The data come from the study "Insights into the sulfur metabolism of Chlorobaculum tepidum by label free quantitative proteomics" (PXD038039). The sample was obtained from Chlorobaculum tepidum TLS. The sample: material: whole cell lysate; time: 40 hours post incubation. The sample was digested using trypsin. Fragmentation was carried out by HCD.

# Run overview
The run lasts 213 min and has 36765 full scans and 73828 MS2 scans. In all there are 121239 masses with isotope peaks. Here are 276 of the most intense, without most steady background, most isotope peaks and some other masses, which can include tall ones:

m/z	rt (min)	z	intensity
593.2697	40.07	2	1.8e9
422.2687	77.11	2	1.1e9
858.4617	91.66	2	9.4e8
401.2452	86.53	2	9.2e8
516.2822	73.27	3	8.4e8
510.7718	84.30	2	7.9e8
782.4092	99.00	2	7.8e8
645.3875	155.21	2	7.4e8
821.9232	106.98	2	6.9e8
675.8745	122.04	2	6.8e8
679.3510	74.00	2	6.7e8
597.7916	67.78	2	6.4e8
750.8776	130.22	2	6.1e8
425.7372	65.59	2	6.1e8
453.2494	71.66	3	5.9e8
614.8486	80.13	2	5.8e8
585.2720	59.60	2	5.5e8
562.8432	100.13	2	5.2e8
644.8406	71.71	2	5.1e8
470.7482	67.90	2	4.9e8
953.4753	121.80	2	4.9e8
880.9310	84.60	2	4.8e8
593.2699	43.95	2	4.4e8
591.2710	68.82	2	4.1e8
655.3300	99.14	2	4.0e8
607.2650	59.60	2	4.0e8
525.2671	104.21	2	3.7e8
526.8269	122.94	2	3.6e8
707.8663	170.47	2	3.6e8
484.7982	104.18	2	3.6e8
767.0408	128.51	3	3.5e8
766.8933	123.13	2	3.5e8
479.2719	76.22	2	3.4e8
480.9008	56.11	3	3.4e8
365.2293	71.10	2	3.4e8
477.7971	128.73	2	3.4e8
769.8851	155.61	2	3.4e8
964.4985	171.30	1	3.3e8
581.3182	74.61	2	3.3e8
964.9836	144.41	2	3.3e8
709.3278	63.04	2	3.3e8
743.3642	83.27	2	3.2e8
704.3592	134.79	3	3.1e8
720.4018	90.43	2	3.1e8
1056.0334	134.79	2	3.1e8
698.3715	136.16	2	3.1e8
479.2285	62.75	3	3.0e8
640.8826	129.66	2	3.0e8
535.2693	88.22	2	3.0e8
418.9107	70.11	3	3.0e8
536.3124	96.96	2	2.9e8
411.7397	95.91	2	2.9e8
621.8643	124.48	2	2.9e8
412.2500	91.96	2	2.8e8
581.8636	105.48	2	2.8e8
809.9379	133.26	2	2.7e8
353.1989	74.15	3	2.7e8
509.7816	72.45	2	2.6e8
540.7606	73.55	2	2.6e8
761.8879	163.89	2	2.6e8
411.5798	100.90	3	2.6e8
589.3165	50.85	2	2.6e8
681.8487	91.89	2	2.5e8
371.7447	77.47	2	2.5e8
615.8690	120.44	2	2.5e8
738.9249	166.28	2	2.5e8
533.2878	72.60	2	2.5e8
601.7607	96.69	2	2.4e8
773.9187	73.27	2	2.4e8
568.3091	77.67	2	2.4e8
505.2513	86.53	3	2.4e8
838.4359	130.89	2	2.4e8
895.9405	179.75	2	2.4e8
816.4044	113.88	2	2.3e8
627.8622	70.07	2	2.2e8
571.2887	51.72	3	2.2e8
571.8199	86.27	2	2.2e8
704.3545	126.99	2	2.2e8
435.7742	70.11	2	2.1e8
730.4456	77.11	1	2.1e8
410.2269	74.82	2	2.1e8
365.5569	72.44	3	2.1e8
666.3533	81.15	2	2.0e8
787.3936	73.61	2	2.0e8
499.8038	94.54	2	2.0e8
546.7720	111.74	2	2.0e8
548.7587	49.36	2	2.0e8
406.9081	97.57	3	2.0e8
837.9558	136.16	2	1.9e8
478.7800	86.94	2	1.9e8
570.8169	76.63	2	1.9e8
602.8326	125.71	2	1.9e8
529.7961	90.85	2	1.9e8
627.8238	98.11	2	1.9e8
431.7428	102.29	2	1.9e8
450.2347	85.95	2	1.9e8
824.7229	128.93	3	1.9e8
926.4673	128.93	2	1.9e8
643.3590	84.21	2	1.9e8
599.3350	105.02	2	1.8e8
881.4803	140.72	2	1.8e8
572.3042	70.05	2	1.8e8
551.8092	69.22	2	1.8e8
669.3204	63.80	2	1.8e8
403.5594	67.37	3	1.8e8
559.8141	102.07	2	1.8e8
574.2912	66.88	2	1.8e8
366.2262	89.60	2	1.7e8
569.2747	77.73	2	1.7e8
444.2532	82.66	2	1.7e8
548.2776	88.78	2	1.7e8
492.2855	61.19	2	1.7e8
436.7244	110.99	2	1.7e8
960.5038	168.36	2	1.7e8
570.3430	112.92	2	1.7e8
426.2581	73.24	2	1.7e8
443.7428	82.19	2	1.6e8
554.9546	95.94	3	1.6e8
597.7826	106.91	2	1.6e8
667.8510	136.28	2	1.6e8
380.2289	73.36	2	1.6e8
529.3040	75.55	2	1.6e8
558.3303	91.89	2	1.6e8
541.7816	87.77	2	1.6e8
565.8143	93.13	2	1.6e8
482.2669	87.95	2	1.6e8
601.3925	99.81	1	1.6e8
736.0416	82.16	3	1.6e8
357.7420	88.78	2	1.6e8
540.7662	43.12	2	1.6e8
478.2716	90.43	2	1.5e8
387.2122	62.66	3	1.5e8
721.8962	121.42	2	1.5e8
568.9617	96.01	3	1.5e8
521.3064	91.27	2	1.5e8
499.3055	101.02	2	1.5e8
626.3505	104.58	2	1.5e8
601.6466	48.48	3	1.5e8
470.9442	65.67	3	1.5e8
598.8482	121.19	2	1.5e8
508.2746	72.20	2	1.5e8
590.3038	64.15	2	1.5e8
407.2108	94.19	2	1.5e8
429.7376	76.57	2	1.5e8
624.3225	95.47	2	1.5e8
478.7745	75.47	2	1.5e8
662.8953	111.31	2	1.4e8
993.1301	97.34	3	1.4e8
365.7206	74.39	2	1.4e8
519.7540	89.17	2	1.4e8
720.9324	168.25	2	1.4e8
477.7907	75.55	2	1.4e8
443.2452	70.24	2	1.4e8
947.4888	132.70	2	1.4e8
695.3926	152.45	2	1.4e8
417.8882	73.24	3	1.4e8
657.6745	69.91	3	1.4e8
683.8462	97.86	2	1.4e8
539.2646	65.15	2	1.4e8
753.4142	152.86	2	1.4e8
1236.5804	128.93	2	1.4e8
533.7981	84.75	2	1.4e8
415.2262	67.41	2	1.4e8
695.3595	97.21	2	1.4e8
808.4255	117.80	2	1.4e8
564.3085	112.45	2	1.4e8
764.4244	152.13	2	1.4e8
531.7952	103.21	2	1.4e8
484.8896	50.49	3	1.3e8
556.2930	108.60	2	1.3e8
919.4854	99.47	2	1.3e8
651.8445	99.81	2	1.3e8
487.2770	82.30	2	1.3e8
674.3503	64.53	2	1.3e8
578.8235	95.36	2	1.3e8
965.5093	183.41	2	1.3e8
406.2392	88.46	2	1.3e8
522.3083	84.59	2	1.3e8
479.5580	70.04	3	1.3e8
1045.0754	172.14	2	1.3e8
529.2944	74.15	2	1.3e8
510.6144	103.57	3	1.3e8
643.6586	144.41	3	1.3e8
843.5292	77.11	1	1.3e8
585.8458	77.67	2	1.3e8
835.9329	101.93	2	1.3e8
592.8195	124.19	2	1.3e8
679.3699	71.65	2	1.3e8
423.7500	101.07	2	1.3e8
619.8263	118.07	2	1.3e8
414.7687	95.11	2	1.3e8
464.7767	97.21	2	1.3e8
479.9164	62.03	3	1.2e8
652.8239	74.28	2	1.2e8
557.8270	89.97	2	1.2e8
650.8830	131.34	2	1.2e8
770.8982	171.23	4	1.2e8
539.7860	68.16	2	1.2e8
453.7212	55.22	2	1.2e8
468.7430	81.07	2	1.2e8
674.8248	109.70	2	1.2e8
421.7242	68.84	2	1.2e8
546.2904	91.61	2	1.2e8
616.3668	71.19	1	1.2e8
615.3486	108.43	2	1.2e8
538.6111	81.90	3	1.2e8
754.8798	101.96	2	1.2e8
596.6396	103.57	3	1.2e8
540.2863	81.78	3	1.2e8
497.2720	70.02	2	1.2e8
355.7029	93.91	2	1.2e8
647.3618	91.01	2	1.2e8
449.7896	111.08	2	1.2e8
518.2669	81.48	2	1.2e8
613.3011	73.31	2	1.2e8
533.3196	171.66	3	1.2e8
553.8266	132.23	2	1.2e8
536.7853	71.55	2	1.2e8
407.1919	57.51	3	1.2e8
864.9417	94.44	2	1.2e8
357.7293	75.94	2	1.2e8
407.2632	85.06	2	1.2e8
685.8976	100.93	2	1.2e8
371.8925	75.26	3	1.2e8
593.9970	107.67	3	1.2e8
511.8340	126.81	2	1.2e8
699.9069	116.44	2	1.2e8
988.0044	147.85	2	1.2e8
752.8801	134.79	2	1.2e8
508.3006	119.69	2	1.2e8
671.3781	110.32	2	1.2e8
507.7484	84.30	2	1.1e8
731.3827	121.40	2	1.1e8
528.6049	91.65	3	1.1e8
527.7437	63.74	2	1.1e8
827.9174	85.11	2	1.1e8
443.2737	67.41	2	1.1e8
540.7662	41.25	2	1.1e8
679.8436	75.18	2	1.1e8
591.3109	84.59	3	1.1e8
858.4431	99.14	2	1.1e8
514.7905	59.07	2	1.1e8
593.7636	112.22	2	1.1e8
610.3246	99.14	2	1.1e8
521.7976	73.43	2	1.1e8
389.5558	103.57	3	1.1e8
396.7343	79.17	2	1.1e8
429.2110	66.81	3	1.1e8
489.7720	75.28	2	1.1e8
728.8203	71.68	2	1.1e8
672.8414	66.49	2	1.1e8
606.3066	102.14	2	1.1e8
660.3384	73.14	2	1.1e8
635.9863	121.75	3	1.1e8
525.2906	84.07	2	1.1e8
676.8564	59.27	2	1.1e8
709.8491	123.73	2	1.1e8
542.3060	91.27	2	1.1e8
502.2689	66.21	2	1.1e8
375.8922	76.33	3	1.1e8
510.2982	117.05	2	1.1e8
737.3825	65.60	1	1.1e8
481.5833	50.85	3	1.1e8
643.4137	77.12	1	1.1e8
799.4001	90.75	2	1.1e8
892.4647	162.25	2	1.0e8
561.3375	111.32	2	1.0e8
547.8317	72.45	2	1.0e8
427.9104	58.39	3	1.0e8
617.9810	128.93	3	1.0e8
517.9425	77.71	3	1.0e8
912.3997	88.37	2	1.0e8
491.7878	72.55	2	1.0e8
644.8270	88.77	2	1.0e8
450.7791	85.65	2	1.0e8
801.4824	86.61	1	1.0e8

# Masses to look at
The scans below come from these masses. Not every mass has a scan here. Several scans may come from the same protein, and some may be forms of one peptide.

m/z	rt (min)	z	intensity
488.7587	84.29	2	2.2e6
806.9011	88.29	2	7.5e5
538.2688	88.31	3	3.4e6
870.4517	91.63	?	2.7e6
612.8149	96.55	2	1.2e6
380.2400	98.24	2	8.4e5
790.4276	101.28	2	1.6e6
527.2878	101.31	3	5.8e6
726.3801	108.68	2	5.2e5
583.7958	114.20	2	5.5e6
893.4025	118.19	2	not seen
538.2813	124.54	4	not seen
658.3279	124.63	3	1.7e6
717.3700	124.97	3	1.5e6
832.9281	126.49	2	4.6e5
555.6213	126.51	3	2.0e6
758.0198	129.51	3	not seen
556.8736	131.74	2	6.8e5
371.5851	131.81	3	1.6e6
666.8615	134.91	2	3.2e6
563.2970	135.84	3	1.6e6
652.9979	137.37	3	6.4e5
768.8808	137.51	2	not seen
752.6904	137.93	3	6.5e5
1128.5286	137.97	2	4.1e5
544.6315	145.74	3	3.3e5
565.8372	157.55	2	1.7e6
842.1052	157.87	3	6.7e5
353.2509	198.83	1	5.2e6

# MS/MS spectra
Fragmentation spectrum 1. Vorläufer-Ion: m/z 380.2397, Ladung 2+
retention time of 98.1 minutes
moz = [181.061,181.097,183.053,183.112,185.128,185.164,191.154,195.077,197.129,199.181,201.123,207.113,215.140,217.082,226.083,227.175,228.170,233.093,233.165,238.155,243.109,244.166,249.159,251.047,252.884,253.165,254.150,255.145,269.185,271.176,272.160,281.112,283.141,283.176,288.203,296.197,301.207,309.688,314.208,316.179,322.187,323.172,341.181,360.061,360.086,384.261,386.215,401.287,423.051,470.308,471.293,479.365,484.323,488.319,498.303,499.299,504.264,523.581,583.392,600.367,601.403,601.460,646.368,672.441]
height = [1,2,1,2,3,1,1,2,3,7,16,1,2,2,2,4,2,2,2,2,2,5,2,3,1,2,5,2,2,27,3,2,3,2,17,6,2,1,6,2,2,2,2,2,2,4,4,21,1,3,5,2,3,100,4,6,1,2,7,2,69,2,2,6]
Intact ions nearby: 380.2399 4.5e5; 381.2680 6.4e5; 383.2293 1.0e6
Proposed peptide: SALSILR, very high
From: Glycosyl transferase (CT0548, Q8KEY4)
What each peak is: {"y2": 288.203, "y3": 401.287, "y4": 488.319, "y5": 601.403, "y5++": 301.207, "y6": 672.441, "b3": 272.160, "y2-NH3": 271.176, "y3-NH3": 384.261, "y4-H2O": 470.308, "y4-NH3": 471.293, "y5-H2O": 583.392, "b3-H2O": 254.150, "b4-H2O": 341.181, "a3": 244.166, "int(LS-H2O)": 183.112, "int(AL)": 185.128, "int(IL-CO)": 199.181, "int(LS)": 201.123, "int(IL)": 227.175, "int(LSI-H2O)": 296.197, "int(LSI)": 314.208}

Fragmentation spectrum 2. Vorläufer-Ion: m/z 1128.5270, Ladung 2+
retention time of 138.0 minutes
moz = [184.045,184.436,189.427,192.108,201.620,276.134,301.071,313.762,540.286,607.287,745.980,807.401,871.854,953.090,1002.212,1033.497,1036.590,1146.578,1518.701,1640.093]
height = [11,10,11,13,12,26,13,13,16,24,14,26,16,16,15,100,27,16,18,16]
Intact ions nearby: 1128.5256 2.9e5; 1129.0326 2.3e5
Proposed peptide: FAGLEGYEDQLPESLSGGMQK, high
From: ABC transporter, ATP-binding protein (CT0326, Q8KFK0)
What each peak is: {"y6": 607.287, "y8": 807.401, "y10": 1033.497, "y11": 1146.578, "y14": 1518.701, "b3": 276.134}

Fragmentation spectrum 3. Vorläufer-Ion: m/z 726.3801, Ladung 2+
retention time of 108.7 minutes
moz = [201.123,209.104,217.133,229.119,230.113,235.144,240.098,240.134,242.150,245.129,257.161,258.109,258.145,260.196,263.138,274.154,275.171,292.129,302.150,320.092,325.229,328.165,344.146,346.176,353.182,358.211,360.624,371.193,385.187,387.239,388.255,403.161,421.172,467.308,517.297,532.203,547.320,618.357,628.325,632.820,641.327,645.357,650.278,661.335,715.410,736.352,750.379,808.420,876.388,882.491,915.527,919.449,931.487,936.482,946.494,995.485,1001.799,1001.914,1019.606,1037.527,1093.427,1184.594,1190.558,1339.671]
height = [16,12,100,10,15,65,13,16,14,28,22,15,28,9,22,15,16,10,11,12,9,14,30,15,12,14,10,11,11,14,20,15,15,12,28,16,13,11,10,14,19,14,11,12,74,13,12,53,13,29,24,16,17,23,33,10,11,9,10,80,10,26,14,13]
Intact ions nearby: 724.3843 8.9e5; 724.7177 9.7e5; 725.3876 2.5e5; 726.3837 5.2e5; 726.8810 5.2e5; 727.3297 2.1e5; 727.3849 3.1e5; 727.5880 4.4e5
Proposed peptide: LGPFTQYQELQK, very high
From: Hydrogenase, methyl-violgen-reducing type, delta subunit (mvhD, Q8KD10)
What each peak is: {"y2": 275.171, "y3": 388.255, "y4": 517.297, "y5": 645.357, "y6": 808.420, "y7": 936.482, "y8": 1037.527, "y9": 1184.594, "y10++": 641.327, "y2-H2O": 257.161, "y2-NH3": 258.145, "y5-NH3": 628.325, "y7-NH3": 919.449, "y10-NH3++": 632.820, "int(GPF)": 302.150, "int(PFT-H2O)": 328.165, "int(PFT)": 346.176, "int(QEL-H2O)": 353.182, "int(QEL)": 371.193, "int(YQE-H2O)": 403.161, "int(YQE)": 421.172}

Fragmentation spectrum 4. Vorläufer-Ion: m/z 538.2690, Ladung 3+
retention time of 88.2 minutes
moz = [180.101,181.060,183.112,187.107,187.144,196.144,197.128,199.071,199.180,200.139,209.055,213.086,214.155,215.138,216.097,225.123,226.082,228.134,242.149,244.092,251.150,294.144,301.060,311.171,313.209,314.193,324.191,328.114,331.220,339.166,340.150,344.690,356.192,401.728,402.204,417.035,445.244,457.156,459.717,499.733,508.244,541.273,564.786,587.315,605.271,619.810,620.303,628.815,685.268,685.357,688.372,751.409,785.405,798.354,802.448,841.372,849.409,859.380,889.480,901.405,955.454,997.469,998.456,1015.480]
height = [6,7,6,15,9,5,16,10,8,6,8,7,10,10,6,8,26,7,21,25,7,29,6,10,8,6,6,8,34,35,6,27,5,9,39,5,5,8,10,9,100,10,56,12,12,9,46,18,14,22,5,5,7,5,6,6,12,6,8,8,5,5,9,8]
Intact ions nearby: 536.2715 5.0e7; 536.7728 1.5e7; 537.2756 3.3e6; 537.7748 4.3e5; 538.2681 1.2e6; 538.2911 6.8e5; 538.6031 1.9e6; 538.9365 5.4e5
Proposed peptide: ENLQLPDDEIDRR, very high
From: ABC transporter, ATP-binding protein (CT0326, Q8KFK0)
What each peak is: {"y2": 331.220, "y5": 688.372, "y5++": 344.690, "y6++": 402.204, "y7++": 459.717, "y8": 1015.480, "y8++": 508.244, "y9++": 564.786, "y10++": 628.815, "y11++": 685.357, "b2": 244.092, "y2-H2O": 313.209, "y2-NH3": 314.193, "y7-NH3": 901.405, "y8-H2O": 997.469, "y8-NH3": 998.456, "y8-NH3++": 499.733, "y10-H2O++": 619.810, "y10-NH3++": 620.303, "b2-H2O": 226.082, "b3-H2O": 339.166, "b3-NH3": 340.150, "a2": 216.097, "int(NL-CO)": 200.139, "int(PD)": 213.086, "int(LQ-CO)": 214.155, "int(NL)": 228.134, "int(LQ)": 242.149, "int(PDD)": 328.114, "int(NLQ)": 356.192, "int(PDDE)": 457.156, "int(PDDEID)": 685.268}

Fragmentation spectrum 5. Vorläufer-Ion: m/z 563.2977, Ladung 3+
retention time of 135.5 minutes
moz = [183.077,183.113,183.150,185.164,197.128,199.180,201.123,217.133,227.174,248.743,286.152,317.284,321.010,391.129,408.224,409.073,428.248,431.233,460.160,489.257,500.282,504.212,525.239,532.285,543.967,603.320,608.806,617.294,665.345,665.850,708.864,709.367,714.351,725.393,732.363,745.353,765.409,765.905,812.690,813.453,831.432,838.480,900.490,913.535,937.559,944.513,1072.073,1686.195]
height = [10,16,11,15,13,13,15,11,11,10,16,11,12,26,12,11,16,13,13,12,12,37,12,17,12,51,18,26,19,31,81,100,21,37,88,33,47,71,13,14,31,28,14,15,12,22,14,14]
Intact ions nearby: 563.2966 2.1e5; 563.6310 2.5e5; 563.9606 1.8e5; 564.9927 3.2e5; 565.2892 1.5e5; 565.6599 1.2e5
Proposed peptide: SALSILRDDEVWQR, high
From: Glycosyl transferase (CT0548, Q8KEY4)
What each peak is: {"y3": 489.257, "y9++": 608.806, "y10++": 665.345, "y11++": 708.864, "y12++": 765.409, "y2-NH3": 286.152, "b8-H2O": 838.480, "y10++ 13C": 665.850, "y11++ 13C": 709.367, "y12++ 13C": 765.905}
Probably mixed in: M[+15.9949]DQLIQLVEATQQR/3 at m/z 563.63, with b3 391.129, y3 431.233, b4 504.212, y4 532.285, y5 603.320, b5 617.294, y6 732.363, b6 745.353, y7 831.432, y8 944.513

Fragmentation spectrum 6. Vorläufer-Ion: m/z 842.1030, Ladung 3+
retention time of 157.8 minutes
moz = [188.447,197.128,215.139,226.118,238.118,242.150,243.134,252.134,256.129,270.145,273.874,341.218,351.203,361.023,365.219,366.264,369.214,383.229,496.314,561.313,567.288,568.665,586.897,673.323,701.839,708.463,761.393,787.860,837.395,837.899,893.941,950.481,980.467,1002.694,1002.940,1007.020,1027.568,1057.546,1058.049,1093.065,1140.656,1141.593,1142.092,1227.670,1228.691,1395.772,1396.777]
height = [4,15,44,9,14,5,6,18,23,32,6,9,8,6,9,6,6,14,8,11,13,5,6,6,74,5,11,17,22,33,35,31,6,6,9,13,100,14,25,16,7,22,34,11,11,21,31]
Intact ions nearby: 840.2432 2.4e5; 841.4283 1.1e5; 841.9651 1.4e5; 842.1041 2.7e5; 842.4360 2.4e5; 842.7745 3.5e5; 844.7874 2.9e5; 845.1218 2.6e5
Proposed peptide: EIPATLLLVGDGPDRSEAETWVR, very high
From: Glycosyl transferase (CT0548, Q8KEY4)
What each peak is: {"y4": 561.313, "y6": 761.393, "y9++": 567.288, "y11++": 673.323, "y12++": 701.839, "y14++": 787.860, "y15++": 837.395, "y16++": 893.941, "y17++": 950.481, "y18++": 1007.020, "y19++": 1057.546, "y20++": 1093.065, "y21++": 1141.593, "b2": 243.134, "a2": 215.139, "int(PAT-H2O)": 252.134, "int(PAT)": 270.145, "int(IPAT)": 383.229, "int(PATLL)": 496.314, "y15++ 13C": 837.899, "y19++ 13C": 1058.049, "y21++ 13C": 1142.092}

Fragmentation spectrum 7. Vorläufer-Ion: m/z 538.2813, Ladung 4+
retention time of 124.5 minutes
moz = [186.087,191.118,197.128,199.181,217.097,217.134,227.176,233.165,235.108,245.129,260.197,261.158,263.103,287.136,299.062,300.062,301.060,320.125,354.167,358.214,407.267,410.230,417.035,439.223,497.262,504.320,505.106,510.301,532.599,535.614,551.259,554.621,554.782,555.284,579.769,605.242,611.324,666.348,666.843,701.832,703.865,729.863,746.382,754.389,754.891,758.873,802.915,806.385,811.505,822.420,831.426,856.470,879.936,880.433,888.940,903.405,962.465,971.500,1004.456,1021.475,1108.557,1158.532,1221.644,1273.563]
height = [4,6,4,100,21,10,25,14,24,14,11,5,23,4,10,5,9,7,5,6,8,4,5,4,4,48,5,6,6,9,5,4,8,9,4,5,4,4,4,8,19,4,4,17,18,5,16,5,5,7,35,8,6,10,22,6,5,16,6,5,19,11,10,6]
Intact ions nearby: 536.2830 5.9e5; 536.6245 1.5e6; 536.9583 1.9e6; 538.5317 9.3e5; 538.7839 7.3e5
Proposed peptide: IIFDGPTGQLHDSQHPFIK, very high
From: ABC transporter, ATP-binding protein (CT0326, Q8KFK0)
What each peak is: {"y2": 260.197, "y3": 407.267, "y4": 504.320, "y7": 856.470, "y8": 971.500, "y9": 1108.557, "y9++": 554.782, "y10": 1221.644, "y10++": 611.324, "y12++": 703.865, "y13++": 754.389, "y14++": 802.915, "y14+++": 535.614, "y15++": 831.426, "y15+++": 554.621, "y16++": 888.940, "y17++": 962.465, "b2": 227.176, "y11-H2O++": 666.348, "y11-NH3++": 666.843, "y15-H2O++": 822.420, "y16-H2O++": 879.936, "y16-NH3++": 880.433, "a2": 199.181, "int(GQ)": 186.087, "int(PF-CO)": 217.134, "int(FD-CO)": 235.108, "int(PF)": 245.129, "int(FD)": 263.103, "int(TGQ)": 287.136, "int(FDG)": 320.125, "int(PFI)": 358.214, "y9++ 13C": 555.284, "y13++ 13C": 754.891}

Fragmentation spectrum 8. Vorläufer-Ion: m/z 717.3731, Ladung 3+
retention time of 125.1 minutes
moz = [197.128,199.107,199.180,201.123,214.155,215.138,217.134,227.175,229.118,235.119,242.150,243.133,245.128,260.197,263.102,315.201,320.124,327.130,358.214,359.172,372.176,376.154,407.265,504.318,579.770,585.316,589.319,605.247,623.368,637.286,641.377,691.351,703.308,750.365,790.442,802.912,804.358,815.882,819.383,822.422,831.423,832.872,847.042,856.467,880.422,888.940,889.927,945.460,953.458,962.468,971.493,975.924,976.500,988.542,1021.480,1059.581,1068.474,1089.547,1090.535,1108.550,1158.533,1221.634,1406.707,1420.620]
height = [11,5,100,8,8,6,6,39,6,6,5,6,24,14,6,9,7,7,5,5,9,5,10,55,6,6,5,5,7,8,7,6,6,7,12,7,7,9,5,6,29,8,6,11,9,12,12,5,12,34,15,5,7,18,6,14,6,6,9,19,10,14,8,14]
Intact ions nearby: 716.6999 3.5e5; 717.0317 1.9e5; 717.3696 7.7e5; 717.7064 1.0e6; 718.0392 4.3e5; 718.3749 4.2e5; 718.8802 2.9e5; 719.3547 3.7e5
The same neutral mass as scan 7, in a different charge state. Recurring here: scan 7's y7, y8, y9, y10, y14++, y15++, y16++ and y17++.
Proposed peptide: IIFDGPTGQLHDSQHPFIK, very high
From: ABC transporter, ATP-binding protein (CT0326, Q8KFK0)
What each peak is: {"y2": 260.197, "y3": 407.265, "y4": 504.318, "y5": 641.377, "y7": 856.467, "y8": 971.493, "y9": 1108.550, "y10": 1221.634, "y12": 1406.707, "y14++": 802.912, "y15++": 831.423, "y16++": 888.940, "y17++": 962.468, "b2": 227.175, "y9-H2O": 1090.535, "y15-H2O++": 822.422, "y16-NH3++": 880.422, "y17-H2O++": 953.458, "a2": 199.180, "int(PT)": 199.107, "int(QL-CO)": 214.155, "int(PF-CO)": 217.134, "int(HP)": 235.119, "int(QL)": 242.150, "int(PF)": 245.128, "int(FD)": 263.102, "int(FDG)": 320.124, "int(PFI)": 358.214}

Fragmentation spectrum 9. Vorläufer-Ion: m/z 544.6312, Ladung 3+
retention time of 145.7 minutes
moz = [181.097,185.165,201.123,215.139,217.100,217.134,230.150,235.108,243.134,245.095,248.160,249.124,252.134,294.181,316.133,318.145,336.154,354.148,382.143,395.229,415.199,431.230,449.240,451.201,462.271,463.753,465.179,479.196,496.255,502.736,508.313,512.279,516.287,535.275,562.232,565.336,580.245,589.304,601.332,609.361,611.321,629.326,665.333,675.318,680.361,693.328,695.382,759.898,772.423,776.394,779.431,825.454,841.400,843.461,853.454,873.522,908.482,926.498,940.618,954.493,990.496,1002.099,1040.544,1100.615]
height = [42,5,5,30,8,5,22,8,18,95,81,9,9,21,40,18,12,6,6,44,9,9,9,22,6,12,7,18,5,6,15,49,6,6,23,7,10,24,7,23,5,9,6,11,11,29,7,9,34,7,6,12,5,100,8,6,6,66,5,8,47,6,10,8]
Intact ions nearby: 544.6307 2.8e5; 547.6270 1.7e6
Proposed peptide: IEVIHNFVDTAVFK, very high
From: Glycosyl transferase (CT0548, Q8KEY4)
What each peak is: {"y2": 294.181, "y5": 565.336, "y6": 680.361, "y7": 779.431, "y8": 926.498, "y8++": 463.753, "y9": 1040.544, "y10++": 589.304, "y12++": 695.382, "y13++": 759.898, "b2": 243.134, "b7": 853.454, "y8-H2O": 908.482, "b11-H2O++": 611.321, "a2": 215.139}

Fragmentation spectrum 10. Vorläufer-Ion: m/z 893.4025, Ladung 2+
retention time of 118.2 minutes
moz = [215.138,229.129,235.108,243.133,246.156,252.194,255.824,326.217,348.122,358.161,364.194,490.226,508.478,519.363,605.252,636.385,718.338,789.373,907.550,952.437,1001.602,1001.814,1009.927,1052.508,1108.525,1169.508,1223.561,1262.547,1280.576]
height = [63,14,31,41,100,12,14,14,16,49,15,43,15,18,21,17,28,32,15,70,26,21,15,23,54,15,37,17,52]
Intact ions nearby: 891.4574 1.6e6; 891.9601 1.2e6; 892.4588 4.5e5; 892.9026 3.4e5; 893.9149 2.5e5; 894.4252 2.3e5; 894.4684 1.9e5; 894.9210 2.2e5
Proposed peptide: not identified

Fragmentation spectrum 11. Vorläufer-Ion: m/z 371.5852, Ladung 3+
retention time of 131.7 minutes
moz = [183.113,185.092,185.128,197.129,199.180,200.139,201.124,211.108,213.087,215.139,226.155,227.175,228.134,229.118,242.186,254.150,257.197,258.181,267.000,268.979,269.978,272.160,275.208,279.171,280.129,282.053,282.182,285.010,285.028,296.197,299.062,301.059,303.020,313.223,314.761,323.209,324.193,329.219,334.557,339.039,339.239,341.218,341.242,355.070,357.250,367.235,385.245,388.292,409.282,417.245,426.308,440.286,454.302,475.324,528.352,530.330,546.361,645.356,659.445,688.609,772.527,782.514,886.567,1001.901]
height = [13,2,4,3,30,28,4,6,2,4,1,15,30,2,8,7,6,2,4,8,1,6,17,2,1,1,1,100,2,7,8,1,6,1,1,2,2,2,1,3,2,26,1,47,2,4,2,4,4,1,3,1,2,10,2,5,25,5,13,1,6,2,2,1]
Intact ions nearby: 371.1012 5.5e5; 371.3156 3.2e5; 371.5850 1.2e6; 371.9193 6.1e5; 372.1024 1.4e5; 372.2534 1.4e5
Proposed peptide: ILNLIASLKK, very high
From: ABC transporter, ATP-binding protein (CT0326, Q8KFK0)
What each peak is: {"y2": 275.208, "y3": 388.292, "y4": 475.324, "y5": 546.361, "y6": 659.445, "y7": 772.527, "y8": 886.567, "y8+++": 296.197, "b2": 227.175, "b3": 341.218, "b4": 454.302, "y2-H2O": 257.197, "y2-NH3": 258.181, "y5-H2O": 528.352, "b3-H2O": 323.209, "b3-NH3": 324.193, "a2": 199.180, "a3": 313.223, "a4": 426.308, "int(IAS-H2O)": 254.150, "int(IAS)": 272.160, "int(SLK)": 329.219, "int(LIAS)": 385.245}

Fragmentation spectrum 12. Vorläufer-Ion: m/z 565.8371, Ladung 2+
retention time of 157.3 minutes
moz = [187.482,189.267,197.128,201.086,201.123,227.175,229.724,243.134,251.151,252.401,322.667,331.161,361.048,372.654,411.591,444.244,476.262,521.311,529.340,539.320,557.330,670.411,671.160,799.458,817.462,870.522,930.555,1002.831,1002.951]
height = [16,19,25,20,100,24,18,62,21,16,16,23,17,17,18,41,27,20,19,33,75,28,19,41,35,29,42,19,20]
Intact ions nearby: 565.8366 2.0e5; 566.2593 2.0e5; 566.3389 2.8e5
Proposed peptide: SILSDKILEL, high
From: ABC transporter, ATP-binding protein (CT0326, Q8KFK0)
What each peak is: {"y7": 817.462, "y8": 930.555, "b2": 201.123, "b8": 870.522, "y2-H2O": 243.134, "y7-H2O": 799.458, "precursor-NH3++": 557.330, "int(IL)": 227.175, "int(SDK)": 331.161, "int(LSDK)": 444.244}

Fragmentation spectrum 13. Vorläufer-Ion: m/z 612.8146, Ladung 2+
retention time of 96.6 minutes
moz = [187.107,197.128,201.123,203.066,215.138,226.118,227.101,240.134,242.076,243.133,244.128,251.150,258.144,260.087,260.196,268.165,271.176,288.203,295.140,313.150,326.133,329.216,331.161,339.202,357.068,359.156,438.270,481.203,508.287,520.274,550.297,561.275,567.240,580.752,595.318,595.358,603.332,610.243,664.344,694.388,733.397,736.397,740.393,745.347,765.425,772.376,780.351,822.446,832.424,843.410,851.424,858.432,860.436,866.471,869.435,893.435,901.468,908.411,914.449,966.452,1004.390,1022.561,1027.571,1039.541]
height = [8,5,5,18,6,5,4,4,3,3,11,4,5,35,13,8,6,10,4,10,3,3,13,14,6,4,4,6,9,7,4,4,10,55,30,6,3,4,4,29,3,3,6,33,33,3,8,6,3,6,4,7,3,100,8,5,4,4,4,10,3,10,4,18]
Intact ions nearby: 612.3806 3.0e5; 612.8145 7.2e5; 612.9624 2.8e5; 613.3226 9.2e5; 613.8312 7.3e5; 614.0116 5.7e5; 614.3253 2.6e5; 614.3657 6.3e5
Proposed peptide: SDGVTAVSGYLR, very high
From: Glycosyl transferase (CT0548, Q8KEY4)
What each peak is: {"y2": 288.203, "y4": 508.287, "y5": 595.318, "y6": 694.388, "y7": 765.425, "y8": 866.471, "y10": 1022.561, "b2": 203.066, "b3": 260.087, "b4": 359.156, "y2-NH3": 271.176, "b3-H2O": 242.076, "a4": 331.161, "int(VS)": 187.107, "int(VT)": 201.123, "int(VSG-H2O)": 226.118, "int(GVT-H2O)": 240.134, "int(VSG)": 244.128, "int(GVT)": 258.144}

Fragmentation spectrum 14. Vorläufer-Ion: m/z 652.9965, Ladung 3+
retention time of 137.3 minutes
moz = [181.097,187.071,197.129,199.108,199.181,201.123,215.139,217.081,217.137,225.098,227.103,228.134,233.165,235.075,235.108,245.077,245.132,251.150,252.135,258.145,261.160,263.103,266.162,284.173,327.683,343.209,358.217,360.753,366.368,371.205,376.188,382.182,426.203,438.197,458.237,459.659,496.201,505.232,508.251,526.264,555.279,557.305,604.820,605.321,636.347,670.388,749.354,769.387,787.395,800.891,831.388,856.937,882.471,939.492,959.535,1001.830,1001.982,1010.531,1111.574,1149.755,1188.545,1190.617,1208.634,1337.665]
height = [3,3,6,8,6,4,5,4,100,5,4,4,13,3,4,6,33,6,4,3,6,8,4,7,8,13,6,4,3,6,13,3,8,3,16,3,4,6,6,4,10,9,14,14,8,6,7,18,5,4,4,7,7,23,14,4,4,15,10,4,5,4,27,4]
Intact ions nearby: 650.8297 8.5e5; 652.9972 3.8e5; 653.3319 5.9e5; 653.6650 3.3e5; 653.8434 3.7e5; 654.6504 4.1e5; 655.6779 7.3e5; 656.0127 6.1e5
Proposed peptide: MILFDEPTAGLDPVSSHK, very high
From: ABC transporter, ATP-binding protein (CT0326, Q8KFK0)
What each peak is: {"y2": 284.173, "y3": 371.205, "y4": 458.237, "y5": 557.305, "y6++": 327.683, "y7": 769.387, "y8": 882.471, "y9": 939.492, "y10": 1010.531, "y11": 1111.574, "y12": 1208.634, "y12++": 604.820, "y13": 1337.665, "y16++": 856.937, "b2": 245.132, "b3": 358.217, "b6": 749.354, "y2-H2O": 266.162, "y6-H2O": 636.347, "y7-H2O++": 376.188, "y12-H2O": 1190.617, "a2": 217.137, "int(PT-H2O)": 181.097, "int(PV)": 197.129, "int(PT)": 199.108, "int(DE-CO)": 217.081, "int(SH)": 225.098, "int(EP)": 227.103, "int(LF-CO)": 233.165, "int(FD-CO)": 235.108, "int(DE)": 245.077, "int(LF)": 261.160, "int(FD)": 263.103, "int(LFDE)": 505.232, "int(PVSSH)": 508.251, "int(PTAGLD)": 555.279, "y12++ 13C": 605.321}

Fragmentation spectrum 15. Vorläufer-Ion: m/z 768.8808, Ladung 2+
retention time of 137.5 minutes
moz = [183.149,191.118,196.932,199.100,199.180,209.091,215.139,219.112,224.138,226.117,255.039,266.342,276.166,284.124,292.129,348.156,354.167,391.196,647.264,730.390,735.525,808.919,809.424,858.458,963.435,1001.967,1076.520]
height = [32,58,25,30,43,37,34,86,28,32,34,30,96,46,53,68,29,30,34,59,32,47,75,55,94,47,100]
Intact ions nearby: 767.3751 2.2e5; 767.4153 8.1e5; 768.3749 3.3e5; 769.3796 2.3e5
Proposed peptide: FAELINEITDDTR, very high
From: Hydrogenase, methyl-violgen-reducing type, delta subunit (mvhD, Q8KD10)
What each peak is: {"y2": 276.166, "y3": 391.196, "y8": 963.435, "y9": 1076.520, "b2": 219.112, "b3": 348.156, "a2": 191.118}

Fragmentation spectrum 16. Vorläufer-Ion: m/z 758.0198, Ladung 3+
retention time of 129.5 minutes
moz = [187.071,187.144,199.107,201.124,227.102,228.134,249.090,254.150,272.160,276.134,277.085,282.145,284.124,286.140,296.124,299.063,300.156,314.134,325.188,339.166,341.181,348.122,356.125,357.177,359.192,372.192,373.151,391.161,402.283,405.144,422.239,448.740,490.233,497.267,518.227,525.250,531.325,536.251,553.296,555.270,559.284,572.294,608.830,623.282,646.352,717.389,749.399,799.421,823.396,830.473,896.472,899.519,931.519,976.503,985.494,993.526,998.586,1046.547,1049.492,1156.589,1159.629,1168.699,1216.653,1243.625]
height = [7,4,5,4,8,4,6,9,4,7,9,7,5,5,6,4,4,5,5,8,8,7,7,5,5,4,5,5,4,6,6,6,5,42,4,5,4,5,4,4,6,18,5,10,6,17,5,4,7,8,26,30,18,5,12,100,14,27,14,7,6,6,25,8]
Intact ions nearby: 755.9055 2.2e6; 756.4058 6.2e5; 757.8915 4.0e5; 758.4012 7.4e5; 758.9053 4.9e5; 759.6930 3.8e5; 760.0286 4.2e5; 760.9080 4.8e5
Relative to scan 2, this peptide measures about 16.00 Da heavier. Shared peaks include scan 2's b3. Shifted by that mass: that scan's y6 to 623.282, y8 to 823.396, y10 to 1049.492.
Proposed peptide: FAGLEGYEDQLPESLSGGM[+15.9949]QK, high
From: ABC transporter, ATP-binding protein (CT0326, Q8KFK0)
What each peak is: {"y5": 536.251, "y6": 623.282, "y8": 823.396, "y10": 1049.492, "y10++": 525.250, "b3": 276.134, "y6-CH4SO": 559.284, "y10-CH4SO": 985.494}
Probably mixed in: GTLSYPPNLPGWGR/2 at m/z 757.89, with b3 272.160, b4 359.192, y5 572.294, y7 799.421, y8 896.472, y9 993.526, y10 1156.589, y11 1243.625

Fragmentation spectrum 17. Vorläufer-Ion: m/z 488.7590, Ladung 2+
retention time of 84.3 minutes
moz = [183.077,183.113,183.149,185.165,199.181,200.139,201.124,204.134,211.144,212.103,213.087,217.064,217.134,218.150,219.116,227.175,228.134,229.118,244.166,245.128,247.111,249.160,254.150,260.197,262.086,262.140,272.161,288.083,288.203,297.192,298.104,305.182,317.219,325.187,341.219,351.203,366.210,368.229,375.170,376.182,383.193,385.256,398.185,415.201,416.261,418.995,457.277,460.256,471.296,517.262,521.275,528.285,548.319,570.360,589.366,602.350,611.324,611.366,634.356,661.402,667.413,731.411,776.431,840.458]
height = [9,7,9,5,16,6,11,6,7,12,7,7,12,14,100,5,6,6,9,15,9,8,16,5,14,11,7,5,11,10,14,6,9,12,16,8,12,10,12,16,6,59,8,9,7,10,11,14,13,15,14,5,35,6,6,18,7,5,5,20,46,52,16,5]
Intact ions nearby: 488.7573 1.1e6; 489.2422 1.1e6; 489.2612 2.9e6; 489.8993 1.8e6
Proposed peptide: EADLYPIR, very high
From: ABC transporter, ATP-binding protein (CT0326, Q8KFK0)
What each peak is: {"y2": 288.203, "y3": 385.256, "y4": 548.319, "y5": 661.402, "y6": 776.431, "y3-NH3": 368.229, "b2-H2O": 183.077, "b3-H2O": 298.104}
Probably mixed in: M[+15.9949]VPLGM[+15.9949]LGK/2 at m/z 489.26, with y2 204.134, b2 247.111, y3 317.219, y5 521.275, y6 634.356, y7 731.411

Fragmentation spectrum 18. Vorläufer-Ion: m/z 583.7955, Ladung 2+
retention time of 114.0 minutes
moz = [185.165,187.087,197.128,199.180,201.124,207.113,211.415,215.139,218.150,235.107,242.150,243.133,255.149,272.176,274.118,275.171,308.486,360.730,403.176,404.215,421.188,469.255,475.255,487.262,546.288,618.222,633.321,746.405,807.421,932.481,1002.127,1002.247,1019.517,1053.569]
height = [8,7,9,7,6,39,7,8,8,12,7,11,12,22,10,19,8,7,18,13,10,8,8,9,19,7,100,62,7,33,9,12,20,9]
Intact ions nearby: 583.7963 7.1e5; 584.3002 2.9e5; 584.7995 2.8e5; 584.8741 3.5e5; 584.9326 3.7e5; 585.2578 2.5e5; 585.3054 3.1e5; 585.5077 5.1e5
Proposed peptide: FSWISAAEGAK, very high
From: Hydrogenase, methyl-violgen-reducing type, delta subunit (mvhD, Q8KD10)
What each peak is: {"y2": 218.150, "y3": 275.171, "y4": 404.215, "y5": 475.255, "y6": 546.288, "y7": 633.321, "y8": 746.405, "y9": 932.481, "y10": 1019.517, "b2": 235.107, "b3": 421.188, "y2-NH3": 201.124, "b3-H2O": 403.176, "a2": 207.113, "int(SW)": 274.118}

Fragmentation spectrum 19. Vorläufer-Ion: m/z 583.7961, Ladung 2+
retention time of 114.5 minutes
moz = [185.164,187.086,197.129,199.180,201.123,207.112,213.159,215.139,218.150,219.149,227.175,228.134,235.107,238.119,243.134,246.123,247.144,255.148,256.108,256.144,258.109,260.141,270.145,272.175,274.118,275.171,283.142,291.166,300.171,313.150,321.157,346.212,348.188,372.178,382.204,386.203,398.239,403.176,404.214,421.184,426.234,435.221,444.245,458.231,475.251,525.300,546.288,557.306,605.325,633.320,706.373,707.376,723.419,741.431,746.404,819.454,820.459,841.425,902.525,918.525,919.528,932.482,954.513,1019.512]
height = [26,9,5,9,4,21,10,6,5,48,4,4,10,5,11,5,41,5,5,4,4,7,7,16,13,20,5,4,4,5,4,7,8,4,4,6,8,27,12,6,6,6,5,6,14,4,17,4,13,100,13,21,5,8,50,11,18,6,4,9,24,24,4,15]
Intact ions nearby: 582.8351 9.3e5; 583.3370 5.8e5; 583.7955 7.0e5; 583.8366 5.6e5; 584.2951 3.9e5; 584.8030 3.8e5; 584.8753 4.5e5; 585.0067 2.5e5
The same precursor as scan 18. The peaks in common include that scan's y3, y4, y5, y6, y7, y8, y9 and y10.
Proposed peptide: FSWISAAEGAK, very high
From: Hydrogenase, methyl-violgen-reducing type, delta subunit (mvhD, Q8KD10)
What each peak is: {"y2": 218.150, "y3": 275.171, "y4": 404.214, "y5": 475.251, "y6": 546.288, "y7": 633.320, "y8": 746.404, "y9": 932.482, "y10": 1019.512, "b2": 235.107, "b3": 421.184, "y2-NH3": 201.123, "y4-H2O": 386.203, "b3-H2O": 403.176, "a2": 207.112, "int(SW-CO)": 246.123, "int(SW-H2O)": 256.108, "int(AEG)": 258.109, "int(WI-CO)": 272.175, "int(SW)": 274.118, "int(WI)": 300.171}
Probably mixed in: FVVLTGLSGSGK/2 at m/z 582.84, with b2 247.144, y3 291.166, b3 346.212, y4 348.188, y5 435.221, y7 605.325, y8 706.373, y9 819.454, y10 918.525

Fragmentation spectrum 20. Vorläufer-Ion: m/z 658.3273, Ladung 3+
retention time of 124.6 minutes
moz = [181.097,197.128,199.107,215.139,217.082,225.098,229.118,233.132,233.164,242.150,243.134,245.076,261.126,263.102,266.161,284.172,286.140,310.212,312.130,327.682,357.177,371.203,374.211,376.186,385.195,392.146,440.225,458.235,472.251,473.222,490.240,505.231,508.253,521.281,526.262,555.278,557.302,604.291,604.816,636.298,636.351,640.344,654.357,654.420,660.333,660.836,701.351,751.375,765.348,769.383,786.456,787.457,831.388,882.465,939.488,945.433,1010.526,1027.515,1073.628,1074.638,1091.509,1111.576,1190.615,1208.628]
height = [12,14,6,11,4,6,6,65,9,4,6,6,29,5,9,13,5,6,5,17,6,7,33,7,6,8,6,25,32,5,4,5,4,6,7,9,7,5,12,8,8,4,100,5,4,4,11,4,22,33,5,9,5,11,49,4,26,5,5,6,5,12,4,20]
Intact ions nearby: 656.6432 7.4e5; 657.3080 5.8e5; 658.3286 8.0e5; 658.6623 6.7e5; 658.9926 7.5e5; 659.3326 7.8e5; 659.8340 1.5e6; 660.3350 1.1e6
Compared with scan 14, this peptide measures about 15.99 Da heavier. Shared peaks include scan 14's y6++, y7, y8, y9, y10, y11, y12 and y12++. Shifted by that mass: that scan's b2 to 261.126, b3 to 374.211, b6 to 765.348.
Proposed peptide: M[+15.9949]ILFDEPTAGLDPVSSHK, very high
From: ABC transporter, ATP-binding protein (CT0326, Q8KFK0)
What each peak is: {"y2": 284.172, "y3": 371.203, "y4": 458.235, "y5": 557.302, "y6": 654.357, "y6++": 327.682, "y7": 769.383, "y7++": 385.195, "y8": 882.465, "y9": 939.488, "y10": 1010.526, "y11": 1111.576, "y12": 1208.628, "y12++": 604.816, "b2": 261.126, "b3": 374.211, "b4": 521.281, "b6": 765.348, "b10": 1091.509, "y2-H2O": 266.161, "y4-H2O": 440.225, "y6-H2O": 636.351, "y7-H2O": 751.375, "y7-H2O++": 376.186, "y12-H2O": 1190.615, "y13-H2O++": 660.333, "b2-CH4SO": 197.128, "b3-CH4SO": 310.212, "b6-CH4SO": 701.351, "b8-H2O": 945.433, "b10-CH4SO": 1027.515, "a2": 233.132, "int(PT-H2O)": 181.097, "int(PT)": 199.107, "int(DE-CO)": 217.082, "int(SH)": 225.098, "int(LD)": 229.118, "int(AGL)": 242.150, "int(DE)": 245.076, "int(FD)": 263.102, "int(GLD)": 286.140, "int(SSH)": 312.130, "int(AGLD)": 357.177, "int(FDE)": 392.146, "int(LFDE)": 505.231, "int(PVSSH)": 508.253, "int(PTAGLD)": 555.278, "y13-H2O++ 13C": 660.836}

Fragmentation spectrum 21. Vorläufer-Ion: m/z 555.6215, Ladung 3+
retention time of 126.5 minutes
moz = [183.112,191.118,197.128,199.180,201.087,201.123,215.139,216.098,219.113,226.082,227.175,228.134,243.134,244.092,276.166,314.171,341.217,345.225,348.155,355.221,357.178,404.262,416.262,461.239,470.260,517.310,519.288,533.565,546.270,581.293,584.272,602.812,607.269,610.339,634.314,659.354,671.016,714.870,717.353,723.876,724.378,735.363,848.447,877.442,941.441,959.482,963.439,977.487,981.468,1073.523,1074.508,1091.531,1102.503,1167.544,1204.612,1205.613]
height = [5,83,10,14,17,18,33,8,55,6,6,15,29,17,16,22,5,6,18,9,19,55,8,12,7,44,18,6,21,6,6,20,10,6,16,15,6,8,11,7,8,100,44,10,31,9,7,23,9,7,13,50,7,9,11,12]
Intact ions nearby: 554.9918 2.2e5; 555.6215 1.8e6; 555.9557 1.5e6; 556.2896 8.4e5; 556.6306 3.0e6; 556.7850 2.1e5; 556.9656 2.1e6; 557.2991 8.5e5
Against scan 15, the neutral mass is about 128.10 Da heavier. The peaks in common include that scan's b2 and b3. Moved by the same mass: that scan's y2 to 404.262 (y3 here), y3 to 519.288 (y4 here), y8 to 1091.531 (y9 here), y9 to 1204.612 (y10 here).
Proposed peptide: FAELINEITDDTRK, very high
From: Hydrogenase, methyl-violgen-reducing type, delta subunit (mvhD, Q8KD10)
What each peak is: {"y3": 404.262, "y4": 519.288, "y5": 634.314, "y6": 735.363, "y7": 848.447, "y8": 977.487, "y9": 1091.531, "y9++": 546.270, "y10": 1204.612, "y10++": 602.812, "y11++": 659.354, "y12++": 723.876, "b2": 219.113, "b3": 348.155, "b4": 461.239, "y6-H2O": 717.353, "y8-H2O": 959.482, "y9-H2O": 1073.523, "y9-NH3": 1074.508, "y12-H2O++": 714.870, "a2": 191.118, "int(IT-H2O)": 197.128, "int(LI-CO)": 199.180, "int(AE)": 201.087, "int(IT)": 215.139, "int(NE-CO)": 216.098, "int(NE-H2O)": 226.082, "int(LI)": 227.175, "int(IN)": 228.134, "int(EL)": 243.134, "int(NE)": 244.092, "int(AEL)": 314.171, "int(LIN)": 341.217, "int(INE)": 357.178, "int(ELIN)": 470.260, "y12++ 13C": 724.378, "y10 13C": 1205.613}

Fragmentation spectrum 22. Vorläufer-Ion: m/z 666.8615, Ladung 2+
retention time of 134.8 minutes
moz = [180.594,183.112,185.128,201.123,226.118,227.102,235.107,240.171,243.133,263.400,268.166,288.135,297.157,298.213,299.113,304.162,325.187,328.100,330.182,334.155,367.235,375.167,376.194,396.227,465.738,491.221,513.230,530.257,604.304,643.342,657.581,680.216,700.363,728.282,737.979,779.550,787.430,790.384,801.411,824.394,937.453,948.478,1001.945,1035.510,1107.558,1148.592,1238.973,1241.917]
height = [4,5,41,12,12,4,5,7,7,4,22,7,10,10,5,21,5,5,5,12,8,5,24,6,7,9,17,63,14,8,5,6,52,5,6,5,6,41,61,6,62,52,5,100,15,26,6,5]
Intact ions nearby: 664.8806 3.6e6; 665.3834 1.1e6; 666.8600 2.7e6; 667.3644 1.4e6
Proposed peptide: ALLSFTGIPEER, very high
From: Hydrogenase, methyl-violgen-reducing type, delta subunit (mvhD, Q8KD10)
What each peak is: {"y2": 304.162, "y4": 530.257, "y5": 643.342, "y6": 700.363, "y7": 801.411, "y8": 948.478, "y9": 1035.510, "y10": 1148.592, "b2": 185.128, "b3": 298.213, "y4-NH3": 513.230, "y8-H2O++": 465.738, "b4-H2O": 367.235, "int(LS-H2O)": 183.112, "int(LS)": 201.123, "int(PE)": 227.102, "int(SF)": 235.107, "int(GIP)": 268.166}

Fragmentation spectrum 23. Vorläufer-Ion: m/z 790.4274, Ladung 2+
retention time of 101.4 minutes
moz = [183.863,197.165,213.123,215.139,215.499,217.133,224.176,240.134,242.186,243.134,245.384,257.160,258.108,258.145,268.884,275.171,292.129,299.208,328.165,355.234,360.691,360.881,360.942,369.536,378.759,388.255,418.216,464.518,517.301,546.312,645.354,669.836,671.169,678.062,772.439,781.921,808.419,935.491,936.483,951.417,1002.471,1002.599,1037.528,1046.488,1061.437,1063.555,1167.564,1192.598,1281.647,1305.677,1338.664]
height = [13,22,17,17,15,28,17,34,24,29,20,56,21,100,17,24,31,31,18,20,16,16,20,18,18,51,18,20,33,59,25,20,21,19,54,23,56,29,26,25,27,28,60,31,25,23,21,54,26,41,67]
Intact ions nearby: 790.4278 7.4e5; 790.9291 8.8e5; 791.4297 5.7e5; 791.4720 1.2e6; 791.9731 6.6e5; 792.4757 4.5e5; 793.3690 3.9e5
Against scan 3, this peptide measures about 128.09 Da heavier. The peaks in common include scan 3's y2, y3, y4, y5, y6, y7 and y8.
Proposed peptide: KLGPFTQYQELQK, very high
From: Hydrogenase, methyl-violgen-reducing type, delta subunit (mvhD, Q8KD10)
What each peak is: {"y2": 275.171, "y3": 388.255, "y4": 517.301, "y5": 645.354, "y6": 808.419, "y7": 936.483, "y8": 1037.528, "y10": 1281.647, "y11": 1338.664, "y11++": 669.836, "b2": 242.186, "b3": 299.208, "b7": 772.439, "b8": 935.491, "b9": 1063.555, "b10": 1192.598, "b11": 1305.677, "y2-H2O": 257.160, "y2-NH3": 258.145, "y9-NH3": 1167.564, "b2-H2O": 224.176, "precursor-NH3++": 781.921, "int(EL-CO)": 215.139, "int(EL)": 243.134, "int(QE)": 258.108, "int(QY)": 292.129}

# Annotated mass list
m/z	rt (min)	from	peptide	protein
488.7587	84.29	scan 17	EADLYPIR	ABC transporter, ATP-binding protein (Q8KFK0)
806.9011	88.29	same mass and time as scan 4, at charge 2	ENLQLPDDEIDRR	ABC transporter, ATP-binding protein (Q8KFK0)
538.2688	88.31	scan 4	ENLQLPDDEIDRR	ABC transporter, ATP-binding protein (Q8KFK0)
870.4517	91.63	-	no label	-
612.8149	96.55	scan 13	SDGVTAVSGYLR	Glycosyl transferase (Q8KEY4)
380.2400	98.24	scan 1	SALSILR	Glycosyl transferase (Q8KEY4)
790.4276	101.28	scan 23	KLGPFTQYQELQK	mvhD
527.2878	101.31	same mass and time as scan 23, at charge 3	KLGPFTQYQELQK	mvhD
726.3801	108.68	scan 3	LGPFTQYQELQK	mvhD
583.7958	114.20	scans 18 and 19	FSWISAAEGAK	mvhD
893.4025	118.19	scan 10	no label	-
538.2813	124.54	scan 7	IIFDGPTGQLHDSQHPFIK	ABC transporter, ATP-binding protein (Q8KFK0)
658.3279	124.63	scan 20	M[+15.9949]ILFDEPTAGLDPVSSHK	ABC transporter, ATP-binding protein (Q8KFK0)
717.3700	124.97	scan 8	IIFDGPTGQLHDSQHPFIK	ABC transporter, ATP-binding protein (Q8KFK0)
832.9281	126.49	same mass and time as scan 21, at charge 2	FAELINEITDDTRK	mvhD
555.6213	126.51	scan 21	FAELINEITDDTRK	mvhD
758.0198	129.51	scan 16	FAGLEGYEDQLPESLSGGM[+15.9949]QK	ABC transporter, ATP-binding protein (Q8KFK0)
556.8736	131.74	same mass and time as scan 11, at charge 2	ILNLIASLKK	ABC transporter, ATP-binding protein (Q8KFK0)
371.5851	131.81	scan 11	ILNLIASLKK	ABC transporter, ATP-binding protein (Q8KFK0)
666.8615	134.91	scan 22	ALLSFTGIPEER	mvhD
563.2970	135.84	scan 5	SALSILRDDEVWQR	Glycosyl transferase (Q8KEY4)
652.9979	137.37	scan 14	MILFDEPTAGLDPVSSHK	ABC transporter, ATP-binding protein (Q8KFK0)
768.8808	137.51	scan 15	FAELINEITDDTR	mvhD
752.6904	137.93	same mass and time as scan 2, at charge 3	FAGLEGYEDQLPESLSGGMQK	ABC transporter, ATP-binding protein (Q8KFK0)
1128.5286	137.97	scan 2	FAGLEGYEDQLPESLSGGMQK	ABC transporter, ATP-binding protein (Q8KFK0)
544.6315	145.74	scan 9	IEVIHNFVDTAVFK	Glycosyl transferase (Q8KEY4)
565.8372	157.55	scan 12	SILSDKILEL	ABC transporter, ATP-binding protein (Q8KFK0)
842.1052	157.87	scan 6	EIPATLLLVGDGPDRSEAETWVR	Glycosyl transferase (Q8KEY4)
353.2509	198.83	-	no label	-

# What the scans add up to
- Scans 1, 5, 6, 9 and 13: 5 peptides of Glycosyl transferase (CT0548, Q8KEY4). These scans cover residues 153-164, 177-190, 232-254 and 336-349 of its 387 residues.
- Scans 2, 4, 7, 8, 11, 12, 14, 16, 17 and 20: 7 peptides of ABC transporter, ATP-binding protein (CT0326, Q8KFK0). These scans cover residues 70-77, 105-117, 124-144, 158-185 and 216-244 of its 244 residues.
- Scans 3, 15, 18, 19, 21, 22 and 23: 6 peptides of Hydrogenase, methyl-violgen-reducing type, delta subunit (mvhD, Q8KD10). These scans cover residues 91-102 and 105-141 of its 149 residues.